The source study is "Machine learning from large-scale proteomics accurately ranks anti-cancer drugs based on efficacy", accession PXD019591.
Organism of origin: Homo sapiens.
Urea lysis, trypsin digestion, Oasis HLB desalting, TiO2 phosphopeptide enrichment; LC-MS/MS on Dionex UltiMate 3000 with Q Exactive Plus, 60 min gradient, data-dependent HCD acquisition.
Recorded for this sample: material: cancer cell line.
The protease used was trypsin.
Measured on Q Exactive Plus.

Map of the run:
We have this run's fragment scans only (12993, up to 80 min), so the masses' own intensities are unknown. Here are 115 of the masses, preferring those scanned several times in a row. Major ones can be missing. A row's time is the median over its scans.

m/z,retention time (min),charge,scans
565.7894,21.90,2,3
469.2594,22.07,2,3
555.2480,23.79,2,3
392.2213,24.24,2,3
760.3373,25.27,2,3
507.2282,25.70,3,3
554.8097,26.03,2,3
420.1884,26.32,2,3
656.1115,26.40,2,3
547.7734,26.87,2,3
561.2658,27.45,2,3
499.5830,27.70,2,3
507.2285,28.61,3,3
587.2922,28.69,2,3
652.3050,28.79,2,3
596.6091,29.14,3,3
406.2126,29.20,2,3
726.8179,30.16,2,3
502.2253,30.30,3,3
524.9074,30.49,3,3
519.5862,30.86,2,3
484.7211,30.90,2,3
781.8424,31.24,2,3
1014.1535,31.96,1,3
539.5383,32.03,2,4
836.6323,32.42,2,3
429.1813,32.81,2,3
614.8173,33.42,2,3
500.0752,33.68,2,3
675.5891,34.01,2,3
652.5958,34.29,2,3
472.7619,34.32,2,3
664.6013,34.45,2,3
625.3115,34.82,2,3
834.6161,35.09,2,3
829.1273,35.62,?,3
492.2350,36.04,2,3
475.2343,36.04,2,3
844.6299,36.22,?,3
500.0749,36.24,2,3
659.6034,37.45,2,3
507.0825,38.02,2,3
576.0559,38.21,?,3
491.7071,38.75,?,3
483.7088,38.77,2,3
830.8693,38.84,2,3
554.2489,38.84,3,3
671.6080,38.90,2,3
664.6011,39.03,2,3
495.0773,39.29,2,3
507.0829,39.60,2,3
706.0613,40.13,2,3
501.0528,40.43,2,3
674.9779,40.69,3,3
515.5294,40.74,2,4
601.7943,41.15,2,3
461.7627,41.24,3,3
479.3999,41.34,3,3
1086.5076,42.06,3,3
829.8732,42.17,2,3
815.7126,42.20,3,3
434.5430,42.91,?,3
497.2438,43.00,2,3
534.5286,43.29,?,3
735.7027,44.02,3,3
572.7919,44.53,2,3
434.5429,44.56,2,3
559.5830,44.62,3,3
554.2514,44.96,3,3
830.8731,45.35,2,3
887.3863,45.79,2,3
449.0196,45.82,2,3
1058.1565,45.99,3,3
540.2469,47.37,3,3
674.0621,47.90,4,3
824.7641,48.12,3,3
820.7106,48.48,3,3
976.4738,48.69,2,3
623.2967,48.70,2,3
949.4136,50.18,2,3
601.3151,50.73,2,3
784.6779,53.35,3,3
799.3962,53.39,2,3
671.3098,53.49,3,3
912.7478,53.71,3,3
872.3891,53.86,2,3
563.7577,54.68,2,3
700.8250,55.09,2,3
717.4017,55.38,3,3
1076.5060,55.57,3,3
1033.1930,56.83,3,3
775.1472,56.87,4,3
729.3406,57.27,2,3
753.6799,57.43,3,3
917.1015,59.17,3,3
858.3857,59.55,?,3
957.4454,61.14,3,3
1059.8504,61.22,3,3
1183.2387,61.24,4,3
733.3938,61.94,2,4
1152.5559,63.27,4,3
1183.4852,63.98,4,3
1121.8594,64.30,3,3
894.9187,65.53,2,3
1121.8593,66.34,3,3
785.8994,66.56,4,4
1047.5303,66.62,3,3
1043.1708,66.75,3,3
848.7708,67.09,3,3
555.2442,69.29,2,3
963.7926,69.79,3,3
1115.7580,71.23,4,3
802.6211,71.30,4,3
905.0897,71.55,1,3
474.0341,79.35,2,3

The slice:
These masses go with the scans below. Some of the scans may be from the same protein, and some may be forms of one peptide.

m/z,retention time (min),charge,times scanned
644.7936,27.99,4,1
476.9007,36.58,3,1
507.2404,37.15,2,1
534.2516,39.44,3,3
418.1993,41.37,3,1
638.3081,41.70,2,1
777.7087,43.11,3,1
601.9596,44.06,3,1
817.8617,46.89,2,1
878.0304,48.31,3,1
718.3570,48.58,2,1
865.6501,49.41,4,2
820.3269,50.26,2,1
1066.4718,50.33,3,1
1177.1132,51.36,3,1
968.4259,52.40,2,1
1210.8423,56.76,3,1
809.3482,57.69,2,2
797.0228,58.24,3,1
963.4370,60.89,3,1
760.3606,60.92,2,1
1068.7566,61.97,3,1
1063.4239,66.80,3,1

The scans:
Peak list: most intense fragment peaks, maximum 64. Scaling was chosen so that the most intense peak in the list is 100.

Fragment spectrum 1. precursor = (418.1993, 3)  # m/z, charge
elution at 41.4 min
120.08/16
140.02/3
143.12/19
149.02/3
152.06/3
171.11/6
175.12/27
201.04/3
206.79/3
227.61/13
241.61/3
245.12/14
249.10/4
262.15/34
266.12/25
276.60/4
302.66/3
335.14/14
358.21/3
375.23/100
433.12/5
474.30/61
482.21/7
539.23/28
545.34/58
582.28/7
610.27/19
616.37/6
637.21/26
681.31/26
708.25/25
Sequence: HQS(+79.97)FGAAVLSR
Confidence: almost certain
From: Rho guanine nucleotide exchange factor 16 (ARHGEF16, Q5VV41)
Explained peaks: {"175.12": "y1", "262.15": "y2", "375.23": "y3", "474.30": "y4", "545.34": "y5", "616.37": "y6", "266.12": "b2", "433.12": "b3", "637.21": "b5", "708.25": "b6", "245.12": "y2-NH3", "358.21": "y3-NH3", "249.10": "b2-NH3", "335.14": "b3-H3PO4", "482.21": "b4-H3PO4", "241.61": "b4-H3PO4²⁺", "539.23": "b5-H3PO4", "610.27": "b6-H3PO4", "681.31": "b7-H3PO4", "143.12": "AV-CO internal", "171.11": "AV internal", "120.08": "immonium F"}

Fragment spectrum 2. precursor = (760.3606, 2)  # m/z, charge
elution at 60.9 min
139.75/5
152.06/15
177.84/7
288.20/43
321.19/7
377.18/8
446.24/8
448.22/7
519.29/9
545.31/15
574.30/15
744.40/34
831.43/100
Sequence: (-17.03)-QITS(+79.97)PVSGINGDIR
Confidence: more likely than not
Alternatives: (-17.03)-QIT(+79.97)SPVSGINGDIR [less likely]
The doubt is over which residue is modified.
From: Hepatocyte nuclear factor 4-alpha (HNF4A, P41235)
Explained peaks for the first candidate: {"288.20": "y2", "574.30": "y5", "744.40": "y7", "831.43": "y8"}

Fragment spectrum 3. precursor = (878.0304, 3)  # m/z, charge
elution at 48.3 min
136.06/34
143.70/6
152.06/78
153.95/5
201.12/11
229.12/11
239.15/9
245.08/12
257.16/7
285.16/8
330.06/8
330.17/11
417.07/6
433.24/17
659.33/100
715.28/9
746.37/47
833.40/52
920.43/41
Sequence: GLNTS(+79.97)QESDDDILDESSSPEGTQK
Confidence: less likely
Alternatives: GLNTSQES(+79.97)DDDILDESSSPEGTQK [less likely]; GLNT(+79.97)SQESDDDILDESSSPEGTQK [less likely]
The doubt is over which residue is modified.
From: Rho guanine nucleotide exchange factor 16 (ARHGEF16, Q5VV41)
Explained peaks for the first candidate: {"433.24": "y4", "659.33": "y6", "330.17": "y6²⁺", "746.37": "y7", "833.40": "y8", "920.43": "y9", "285.16": "b3", "257.16": "a3", "201.12": "DI-CO internal", "229.12": "DI internal", "245.08": "DE internal"}

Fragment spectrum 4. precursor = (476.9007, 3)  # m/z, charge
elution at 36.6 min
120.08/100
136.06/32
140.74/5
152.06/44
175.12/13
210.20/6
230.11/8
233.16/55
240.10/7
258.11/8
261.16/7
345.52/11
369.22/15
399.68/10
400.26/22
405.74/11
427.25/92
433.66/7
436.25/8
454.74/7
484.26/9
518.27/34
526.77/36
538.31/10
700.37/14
Sequence: FIQELSGSS(+79.97)PKR
Confidence: about even
Alternatives: FIQELS(+79.97)GSSPKR [less likely]; FIQELSGS(+79.97)SPKR [less likely]
The doubt is over which residue is modified.
From: Transcription factor AP-4 (TFAP4, Q01664)
Explained peaks for the first candidate: {"175.12": "y1", "400.26": "y3", "399.68": "y7²⁺", "261.16": "b2", "518.27": "b4", "700.37": "b6-H2O", "233.16": "a2", "230.11": "QE-CO internal", "240.10": "QE-H2O internal", "258.11": "QE internal", "120.08": "immonium F"}

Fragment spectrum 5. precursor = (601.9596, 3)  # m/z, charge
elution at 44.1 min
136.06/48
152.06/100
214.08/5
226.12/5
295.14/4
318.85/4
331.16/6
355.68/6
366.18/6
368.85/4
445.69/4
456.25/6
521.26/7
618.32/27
Sequence: SSGVVPQS(+79.97)APPVPTASSR
Confidence: about even
From: ETS translocation variant 3 (ETV3, P41162), if the peptide is right
Explained peaks: {"521.26": "y5", "618.32": "y6", "456.25": "y9²⁺", "331.16": "b4", "214.08": "b3-H2O"}

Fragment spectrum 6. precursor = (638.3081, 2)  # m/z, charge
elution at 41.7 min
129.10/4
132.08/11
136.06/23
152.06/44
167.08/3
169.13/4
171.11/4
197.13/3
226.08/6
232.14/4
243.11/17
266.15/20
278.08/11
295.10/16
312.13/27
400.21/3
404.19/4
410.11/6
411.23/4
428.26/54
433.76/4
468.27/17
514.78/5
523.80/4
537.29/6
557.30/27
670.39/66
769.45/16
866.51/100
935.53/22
Sequence: NQS(+79.97)PVLEPVGR
Confidence: almost certain
From: Ribosomal protein S6 kinase alpha-3 (RPS6KA3, P51812)
Explained peaks: {"232.14": "y2", "428.26": "y4", "557.30": "y5", "670.39": "y6", "769.45": "y7", "866.51": "y8", "433.76": "y8²⁺", "243.11": "b2", "410.11": "b3", "411.23": "y4-NH3", "935.53": "y9-H3PO4", "468.27": "y9-H3PO4²⁺", "226.08": "b2-NH3", "312.13": "b3-H3PO4", "169.13": "PV-CO internal", "197.13": "PV internal"}

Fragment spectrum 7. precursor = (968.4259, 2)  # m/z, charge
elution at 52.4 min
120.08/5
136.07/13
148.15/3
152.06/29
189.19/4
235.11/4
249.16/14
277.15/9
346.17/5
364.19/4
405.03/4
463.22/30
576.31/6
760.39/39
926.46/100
Sequence: IYSFTDNAPS(+79.97)PSIGGSSR
Confidence: highly likely
From: Zinc finger protein 609 (ZNF609, O15014)
Explained peaks: {"463.22": "y5", "576.31": "y6", "760.39": "y8", "277.15": "b2", "364.19": "b3", "926.46": "y10-H3PO4", "346.17": "b3-H2O", "249.16": "a2", "235.11": "SF internal", "120.08": "immonium F"}

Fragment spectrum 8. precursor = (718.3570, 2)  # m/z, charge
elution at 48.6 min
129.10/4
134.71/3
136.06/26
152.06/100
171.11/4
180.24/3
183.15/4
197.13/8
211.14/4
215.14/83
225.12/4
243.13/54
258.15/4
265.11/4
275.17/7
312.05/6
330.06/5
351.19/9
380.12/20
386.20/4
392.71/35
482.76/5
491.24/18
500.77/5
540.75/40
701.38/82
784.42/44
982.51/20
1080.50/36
Sequence: EILPTT(+79.97)PISEQK
Confidence: highly likely
From: Small ribosomal subunit protein uS3 (RPS3, P23396)
Explained peaks: {"275.17": "y2", "491.24": "y4", "701.38": "y6", "351.19": "y6²⁺", "1080.50": "y9", "540.75": "y9²⁺", "243.13": "b2", "129.10": "y1-H2O", "258.15": "y2-NH3", "386.20": "y3-H2O", "784.42": "y7-H3PO4", "392.71": "y7-H3PO4²⁺", "982.51": "y9-H3PO4", "225.12": "b2-H2O", "215.14": "a2", "183.15": "LP-CO internal", "211.14": "LP internal", "380.12": "PTT(+79.97) internal"}

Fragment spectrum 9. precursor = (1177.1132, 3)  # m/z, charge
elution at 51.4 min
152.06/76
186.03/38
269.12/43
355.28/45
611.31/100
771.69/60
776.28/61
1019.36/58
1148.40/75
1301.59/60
Sequence: GAS(+79.97)AATGIPLESDEDSNDNDNDIENENC(+57.02)MHTN
Confidence: about even
Alternatives: GASAAT(+79.97)GIPLESDEDSNDNDNDIENENC(+57.02)MHTN [less likely]; GASAATGIPLES(+79.97)DEDSNDNDNDIENENC(+57.02)MHTN [less likely]
The doubt is over which residue is modified.
From: Ubiquitin carboxyl-terminal hydrolase 15 (USP15, Q9Y4E8), if the peptide is right
Explained peaks for the first candidate: {"776.28": "y6", "1019.36": "y8", "1148.40": "y9", "269.12": "b4-H3PO4", "611.31": "b8-H3PO4"}

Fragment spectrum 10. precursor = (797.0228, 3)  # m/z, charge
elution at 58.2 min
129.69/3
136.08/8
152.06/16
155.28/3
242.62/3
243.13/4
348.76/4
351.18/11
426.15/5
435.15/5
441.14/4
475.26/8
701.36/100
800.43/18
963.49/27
Sequence: QNSATES(+79.97)ADSIEIYVPEAQTR
Confidence: less likely
Alternatives: QNSATESADS(+79.97)IEIYVPEAQTR [less likely]; QNS(+79.97)ATESADSIEIYVPEAQTR [less likely]; QNSAT(+79.97)ESADSIEIYVPEAQTR [less likely]
The doubt is over which residue is modified.
From: Disks large-associated protein 4 (DLGAP4, Q9Y2H0), if the peptide is right
Explained peaks for the first candidate: {"475.26": "y4", "701.36": "y6", "351.18": "y6²⁺", "800.43": "y7", "963.49": "y8", "243.13": "IE internal", "136.08": "immonium Y"}

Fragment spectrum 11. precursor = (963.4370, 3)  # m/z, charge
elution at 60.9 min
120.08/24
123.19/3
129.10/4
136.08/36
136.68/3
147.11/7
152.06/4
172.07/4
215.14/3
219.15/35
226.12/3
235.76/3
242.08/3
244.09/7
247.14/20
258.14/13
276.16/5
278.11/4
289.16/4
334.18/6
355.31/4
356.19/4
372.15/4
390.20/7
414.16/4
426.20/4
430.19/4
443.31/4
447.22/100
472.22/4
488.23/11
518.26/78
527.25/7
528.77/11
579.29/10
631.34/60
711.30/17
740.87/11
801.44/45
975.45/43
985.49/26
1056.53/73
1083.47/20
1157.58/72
Sequence: FVSSSSSGAYGGGYGGVLTAS(+79.97)DGLLAGNEK
Confidence: highly likely
From: Keratin, type I cytoskeletal 19 (KRT19, P08727) (or a close relative)
Explained peaks: {"147.11": "y1", "276.16": "y2", "390.20": "y3", "447.22": "y4", "518.26": "y5", "631.34": "y6", "801.44": "y8", "1083.47": "y10", "247.14": "b2", "334.18": "b3", "129.10": "y1-H2O", "258.14": "y2-H2O", "430.19": "y4-NH3", "985.49": "y10-H3PO4", "1056.53": "y11-H3PO4", "528.77": "y11-H3PO4²⁺", "1157.58": "y12-H3PO4", "579.29": "y12-H3PO4²⁺", "219.15": "a2", "172.07": "GN internal", "215.14": "LT internal", "244.09": "NE internal", "278.11": "YGG internal", "356.19": "LAGN internal", "372.15": "AGNE internal", "120.08": "immonium F", "136.08": "immonium Y"}

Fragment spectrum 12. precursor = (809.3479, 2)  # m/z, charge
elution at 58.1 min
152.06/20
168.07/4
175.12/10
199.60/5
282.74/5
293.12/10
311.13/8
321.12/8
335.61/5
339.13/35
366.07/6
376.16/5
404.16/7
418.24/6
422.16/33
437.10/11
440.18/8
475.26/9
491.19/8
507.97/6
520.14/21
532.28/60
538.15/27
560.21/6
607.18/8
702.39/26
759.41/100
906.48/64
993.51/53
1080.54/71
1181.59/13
Sequence: (-17.03)-QS(+79.97)SATSSFGGLGGGSVR
Confidence: about even
Alternatives: (-17.03)-QSS(+79.97)ATSSFGGLGGGSVR [about even]
The doubt is over which residue is modified.
From: Keratin, type I cytoskeletal 19 (KRT19, P08727) (or a close relative)
Explained peaks for the first candidate: {"175.12": "y1", "418.24": "y4", "475.26": "y5", "532.28": "y6", "702.39": "y8", "759.41": "y9", "906.48": "y10", "993.51": "y11", "1080.54": "y12", "1181.59": "y13", "366.07": "b3", "437.10": "b4", "538.15": "b5", "339.13": "b4-H3PO4", "440.18": "b5-H3PO4", "520.14": "b5-H2O", "607.18": "b6-H2O"}

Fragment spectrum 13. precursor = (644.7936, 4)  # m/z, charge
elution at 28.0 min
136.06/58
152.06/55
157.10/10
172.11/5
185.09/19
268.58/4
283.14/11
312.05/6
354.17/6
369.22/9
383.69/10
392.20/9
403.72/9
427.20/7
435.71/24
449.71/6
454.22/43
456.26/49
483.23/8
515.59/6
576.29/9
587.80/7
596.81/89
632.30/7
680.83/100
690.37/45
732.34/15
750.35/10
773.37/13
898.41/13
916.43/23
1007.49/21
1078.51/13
Sequence: EPRPNSS(+79.97)PSPSPGQASETPHPRPS
Confidence: about even
Alternatives: EPRPNSSPS(+79.97)PSPGQASETPHPRPS [less likely]; EPRPNSSPSPS(+79.97)PGQASETPHPRPS [less likely]; EPRPNS(+79.97)SPSPSPGQASETPHPRPS [less likely]
The doubt is over which residue is modified.
From: Sulfotransferase 2B1 (SULT2B1, O00204)
Explained peaks for the first candidate: {"456.26": "y4", "690.37": "y6", "1007.49": "y9", "632.30": "y12²⁺", "680.83": "y13²⁺", "454.22": "y13³⁺", "515.59": "y15³⁺", "185.09": "y2-H2O", "576.29": "b5-H2O", "750.35": "b7-H3PO4", "283.14": "PGQ internal", "354.17": "PGQA internal"}

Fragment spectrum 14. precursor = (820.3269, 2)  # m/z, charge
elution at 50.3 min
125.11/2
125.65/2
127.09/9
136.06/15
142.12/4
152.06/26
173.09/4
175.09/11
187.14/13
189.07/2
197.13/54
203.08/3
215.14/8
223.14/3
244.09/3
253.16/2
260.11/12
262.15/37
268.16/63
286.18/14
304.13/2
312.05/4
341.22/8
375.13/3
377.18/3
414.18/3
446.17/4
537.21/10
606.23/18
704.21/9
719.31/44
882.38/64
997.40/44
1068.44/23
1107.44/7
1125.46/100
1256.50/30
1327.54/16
Sequence: LTAMGADYLS(+79.97)C(+57.02)DSR
Confidence: almost certain
From: Tight junction protein 2 (TJP2, Q9UDY2)
Explained peaks: {"262.15": "y2", "377.18": "y3", "537.21": "y4", "704.21": "y5", "215.14": "b2", "286.18": "b3", "606.23": "y5-H3PO4", "719.31": "y6-H3PO4", "882.38": "y7-H3PO4", "997.40": "y8-H3PO4", "1068.44": "y9-H3PO4", "1125.46": "y10-H3PO4", "1256.50": "y11-H3PO4", "1327.54": "y12-H3PO4", "197.13": "b2-H2O", "268.16": "b3-H2O", "187.14": "a2", "173.09": "TA internal", "189.07": "MG internal", "203.08": "AM internal", "244.09": "GAD internal", "260.11": "AMG internal", "375.13": "MGAD internal"}

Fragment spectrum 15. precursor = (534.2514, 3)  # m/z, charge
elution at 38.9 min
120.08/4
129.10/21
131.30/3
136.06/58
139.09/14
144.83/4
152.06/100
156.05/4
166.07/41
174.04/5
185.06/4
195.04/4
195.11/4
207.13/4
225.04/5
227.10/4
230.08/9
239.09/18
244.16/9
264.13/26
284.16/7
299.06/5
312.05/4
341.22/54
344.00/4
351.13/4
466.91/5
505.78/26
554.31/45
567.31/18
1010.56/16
Sequence: DNS(+79.97)PPPAFKPEPPK
Confidence: highly likely
From: Tight junction protein 2 (TJP2, Q9UDY2)
Explained peaks: {"244.16": "y2", "341.22": "y3", "567.31": "y5", "284.16": "y5²⁺", "1010.56": "y9", "505.78": "y9²⁺", "554.31": "y10²⁺", "230.08": "b2", "129.10": "y1-H2O", "120.08": "immonium F"}

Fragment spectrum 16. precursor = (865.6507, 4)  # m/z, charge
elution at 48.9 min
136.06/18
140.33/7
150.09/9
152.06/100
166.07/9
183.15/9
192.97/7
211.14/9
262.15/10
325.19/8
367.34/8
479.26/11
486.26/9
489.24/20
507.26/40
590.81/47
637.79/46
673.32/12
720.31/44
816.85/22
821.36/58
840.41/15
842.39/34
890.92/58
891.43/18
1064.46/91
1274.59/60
Sequence: APVSSTESVIQSNT(+79.97)PTPPPSQPLNETAEEESR
Confidence: less likely
Alternatives: APVS(+79.97)STESVIQSNTPTPPPSQPLNETAEEESR [less likely]; APVSS(+79.97)TESVIQSNTPTPPPSQPLNETAEEESR [less likely]; APVSSTES(+79.97)VIQSNTPTPPPSQPLNETAEEESR [less likely]
The doubt is over which residue is modified.
From: Echinoderm microtubule-associated protein-like 4 (EML4, Q9HC35), if the peptide is right
Explained peaks for the first candidate: {"262.15": "y2", "720.31": "y6", "821.36": "y7", "1064.46": "y9", "1274.59": "y11", "637.79": "y11²⁺", "842.39": "y15²⁺", "890.92": "y16²⁺", "840.41": "b9-H2O", "183.15": "PL-CO internal", "211.14": "PL internal", "325.19": "PLN internal", "507.26": "PPPSQ internal"}

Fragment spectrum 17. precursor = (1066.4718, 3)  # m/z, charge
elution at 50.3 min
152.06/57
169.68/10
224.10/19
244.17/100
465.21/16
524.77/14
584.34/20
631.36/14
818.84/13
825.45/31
Sequence: TNLTSQSSTTNLPGSPGS(+79.97)PGSPGS(+79.97)PGSPGSVPK
Confidence: less likely
Alternatives: TNLTSQSSTTNLPGS(+79.97)PGSPGSPGS(+79.97)PGSPGSVPK [less likely]; TNLTSQSSTTNLPGSPGSPGS(+79.97)PGS(+79.97)PGSPGSVPK [less likely]
The doubt is over which residue is modified.
From: Serine/threonine-protein phosphatase 4 regulatory subunit 3A (PPP4R3A, Q6IN85), if the peptide is right
Explained peaks for the first candidate: {"244.17": "y2", "584.34": "y6", "825.45": "y9", "524.77": "y12-H3PO4²⁺"}

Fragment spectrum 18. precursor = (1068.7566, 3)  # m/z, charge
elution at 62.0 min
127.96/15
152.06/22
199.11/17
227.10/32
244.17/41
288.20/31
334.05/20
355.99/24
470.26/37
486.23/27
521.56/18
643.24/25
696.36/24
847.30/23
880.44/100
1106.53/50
Sequence: GM(+15.99)PTFPWDEDPEEDGS(+79.97)PDPEPSPEPEPK
Confidence: about even
From: Sulfotransferase 2B1 (SULT2B1, O00204), if the peptide is right
Explained peaks: {"244.17": "y2", "470.26": "y4", "696.36": "y6", "880.44": "y8", "1106.53": "y10", "486.23": "b5-CH4SO", "199.11": "PT internal", "227.10": "PE internal", "643.24": "PWDED internal"}

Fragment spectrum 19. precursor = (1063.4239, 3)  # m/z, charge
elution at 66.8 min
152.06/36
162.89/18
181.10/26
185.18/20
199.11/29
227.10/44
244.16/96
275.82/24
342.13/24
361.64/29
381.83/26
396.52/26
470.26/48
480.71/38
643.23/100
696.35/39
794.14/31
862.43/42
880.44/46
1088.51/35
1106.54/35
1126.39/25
Sequence: GMPTFPWDEDPEEDGS(+79.97)PDPEPSPEPEPK
Confidence: less likely
Alternatives: GMPTFPWDEDPEEDGSPDPEPS(+79.97)PEPEPK [less likely]; GMPT(+79.97)FPWDEDPEEDGSPDPEPSPEPEPK [less likely]
The doubt is over which residue is modified.
From: Sulfotransferase 2B1 (SULT2B1, O00204), if the peptide is right
Explained peaks for the first candidate: {"244.16": "y2", "470.26": "y4", "696.35": "y6", "880.44": "y8", "1106.54": "y10", "862.43": "y8-H2O", "1088.51": "y10-H2O", "181.10": "PT-H2O internal", "199.11": "PT internal", "227.10": "PE internal", "342.13": "EDP internal", "643.23": "PWDED internal"}

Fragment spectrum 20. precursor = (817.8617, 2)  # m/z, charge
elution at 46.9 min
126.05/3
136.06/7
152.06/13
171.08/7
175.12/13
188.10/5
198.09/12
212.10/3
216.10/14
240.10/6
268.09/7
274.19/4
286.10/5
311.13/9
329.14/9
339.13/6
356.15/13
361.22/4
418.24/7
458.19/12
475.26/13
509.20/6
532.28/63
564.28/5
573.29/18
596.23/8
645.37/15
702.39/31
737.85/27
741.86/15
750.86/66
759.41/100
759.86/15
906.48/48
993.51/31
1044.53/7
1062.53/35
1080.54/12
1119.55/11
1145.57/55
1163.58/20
Sequence: QSSATS(+79.97)SFGGLGGGSVR
Confidence: more likely than not
Alternatives: QSSAT(+79.97)SSFGGLGGGSVR [less likely]
The doubt is over which residue is modified.
From: Keratin, type I cytoskeletal 19 (KRT19, P08727) (or a close relative)
Explained peaks for the first candidate: {"175.12": "y1", "274.19": "y2", "361.22": "y3", "418.24": "y4", "475.26": "y5", "532.28": "y6", "645.37": "y7", "702.39": "y8", "759.41": "y9", "906.48": "y10", "993.51": "y11", "216.10": "b2", "1062.53": "y12-H3PO4", "1163.58": "y13-H3PO4", "198.09": "b2-H2O", "356.15": "b4-H2O", "458.19": "b5-NH3", "188.10": "a2"}

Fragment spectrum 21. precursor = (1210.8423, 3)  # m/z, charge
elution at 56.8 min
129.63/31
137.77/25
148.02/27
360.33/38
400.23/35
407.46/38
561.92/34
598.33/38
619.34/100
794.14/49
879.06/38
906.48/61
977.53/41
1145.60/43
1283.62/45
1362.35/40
Sequence: ENGTSDESSSEQAAFNC(+57.02)FAQASS(+79.97)PAASTVGTSNLK
Confidence: less likely
Alternatives: ENGTSDESSSEQAAFNC(+57.02)FAQAS(+79.97)SPAASTVGTSNLK [less likely]
The doubt is over which residue is modified.
From: T-box transcription factor TBX3 (TBX3, O15119), if the peptide is right
Explained peaks for the first candidate: {"619.34": "y6", "906.48": "y9", "977.53": "y10", "1145.60": "y12"}

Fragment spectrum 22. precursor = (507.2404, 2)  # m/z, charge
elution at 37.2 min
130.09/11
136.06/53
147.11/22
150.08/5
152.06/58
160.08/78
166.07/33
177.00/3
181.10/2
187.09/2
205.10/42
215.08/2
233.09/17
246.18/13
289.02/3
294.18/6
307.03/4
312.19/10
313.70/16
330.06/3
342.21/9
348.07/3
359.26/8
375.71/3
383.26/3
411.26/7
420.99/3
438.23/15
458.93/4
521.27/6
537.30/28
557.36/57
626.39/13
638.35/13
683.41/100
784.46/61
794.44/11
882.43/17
Sequence: MTGS(+79.97)PTLVK
Confidence: almost certain
From: Forkhead box protein P4 (FOXP4, Q8IVH2)
Explained peaks: {"147.11": "y1", "246.18": "y2", "359.26": "y3", "557.36": "y5", "882.43": "y8", "233.09": "b2", "130.09": "y1-NH3", "626.39": "y6-H3PO4", "313.70": "y6-H3PO4²⁺", "683.41": "y7-H3PO4", "342.21": "y7-H3PO4²⁺", "784.46": "y8-H3PO4", "215.08": "b2-H2O", "205.10": "a2", "294.18": "PTL-H2O internal", "312.19": "PTL internal"}

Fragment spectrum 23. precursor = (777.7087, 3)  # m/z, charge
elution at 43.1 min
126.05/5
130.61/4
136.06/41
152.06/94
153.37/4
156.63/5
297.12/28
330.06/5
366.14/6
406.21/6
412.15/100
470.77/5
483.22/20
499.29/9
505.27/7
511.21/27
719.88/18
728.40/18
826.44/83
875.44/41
Sequence: (-17.03)-QGQDVAPPPNPVPQRTS(+79.97)PTGPK
Confidence: about even
Alternatives: (-17.03)-QGQDVAPPPNPVPQRT(+79.97)SPTGPK [less likely]
The doubt is over which residue is modified.
From: Isoform 2 of Microtubule-associated protein RP/EB family member 3 (MAPRE3, Q9UPY8-2), if the peptide is right
Explained peaks for the first candidate: {"499.29": "y5", "875.44": "y16²⁺", "297.12": "b3", "412.15": "b4", "511.21": "b5", "826.44": "y16-H3PO4²⁺", "483.22": "a5", "406.21": "PPPN internal", "505.27": "PPNPV internal"}

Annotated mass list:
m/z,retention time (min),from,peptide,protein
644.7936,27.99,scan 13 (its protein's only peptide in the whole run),EPRPNSS(+79.97)PSPSPGQASETPHPRPS (site uncertain),SULT2B1 (rests on one peptide)
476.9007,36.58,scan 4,FIQELSGSS(+79.97)PKR (site uncertain),TFAP4
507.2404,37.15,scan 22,MTGS(+79.97)PTLVK,FOXP4
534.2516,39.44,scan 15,DNS(+79.97)PPPAFKPEPPK,TJP2
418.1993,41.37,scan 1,HQS(+79.97)FGAAVLSR,ARHGEF16
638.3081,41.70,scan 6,NQS(+79.97)PVLEPVGR,RPS6KA3
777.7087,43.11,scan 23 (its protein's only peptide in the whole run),(-17.03)-QGQDVAPPPNPVPQRTS(+79.97)PTGPK (uncertain),"MAPRE3, if the peptide is right (rests on one peptide)"
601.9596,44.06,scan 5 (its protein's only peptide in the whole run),SSGVVPQS(+79.97)APPVPTASSR (uncertain),"ETV3, if the peptide is right (rests on one peptide)"
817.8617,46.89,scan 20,QSSATS(+79.97)SFGGLGGGSVR (site uncertain),KRT19 (or a close relative)
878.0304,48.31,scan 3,GLNTS(+79.97)QESDDDILDESSSPEGTQK (site uncertain),ARHGEF16
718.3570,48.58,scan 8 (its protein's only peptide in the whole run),EILPTT(+79.97)PISEQK,RPS3 (rests on one peptide)
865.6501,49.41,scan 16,APVSSTESVIQSNT(+79.97)PTPPPSQPLNETAEEESR (only a guess),"EML4, if the peptide is right"
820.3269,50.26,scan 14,LTAMGADYLS(+79.97)C(+57.02)DSR,TJP2
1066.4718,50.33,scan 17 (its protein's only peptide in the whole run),TNLTSQSSTTNLPGSPGS(+79.97)PGSPGS(+79.97)PGSPGSVPK (only a guess),"PPP4R3A, if the peptide is right (rests on one peptide)"
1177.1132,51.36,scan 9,GAS(+79.97)AATGIPLESDEDSNDNDNDIENENC(+57.02)MHTN (only a guess),"USP15, if the peptide is right"
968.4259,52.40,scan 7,IYSFTDNAPS(+79.97)PSIGGSSR,ZNF609
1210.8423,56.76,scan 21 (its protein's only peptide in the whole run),ENGTSDESSSEQAAFNC(+57.02)FAQASS(+79.97)PAASTVGTSNLK (only a guess),"TBX3, if the peptide is right (rests on one peptide)"
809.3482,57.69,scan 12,(-17.03)-QS(+79.97)SATSSFGGLGGGSVR (site uncertain),KRT19 (or a close relative)
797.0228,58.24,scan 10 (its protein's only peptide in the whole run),QNSATES(+79.97)ADSIEIYVPEAQTR (only a guess),"DLGAP4, if the peptide is right (rests on one peptide)"
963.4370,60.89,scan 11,FVSSSSSGAYGGGYGGVLTAS(+79.97)DGLLAGNEK,KRT19 (or a close relative)
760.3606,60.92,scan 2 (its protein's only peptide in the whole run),(-17.03)-QITS(+79.97)PVSGINGDIR (site uncertain),HNF4A (rests on one peptide)
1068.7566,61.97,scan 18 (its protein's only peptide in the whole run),GM(+15.99)PTFPWDEDPEEDGS(+79.97)PDPEPSPEPEPK (uncertain),"SULT2B1, if the peptide is right (rests on one peptide)"
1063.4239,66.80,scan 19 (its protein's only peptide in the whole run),GMPTFPWDEDPEEDGS(+79.97)PDPEPSPEPEPK (only a guess),"SULT2B1, if the peptide is right (rests on one peptide)"

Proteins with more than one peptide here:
- Scans 1 and 3: 2 peptides of Rho guanine nucleotide exchange factor 16 (ARHGEF16, Q5VV41). These scans cover residues 105-115 and 223-246 of its 709 residues.
- Scans 11, 12 and 20: 2 peptides of Keratin, type I cytoskeletal 19 (KRT19, P08727). These scans cover residues 8-24 and 52-81 of its 400 residues.
- Scans 14 and 15: 2 peptides of Tight junction protein 2 (TJP2, Q9UDY2). These scans cover residues 904-917 and 984-997 of its 1190 residues.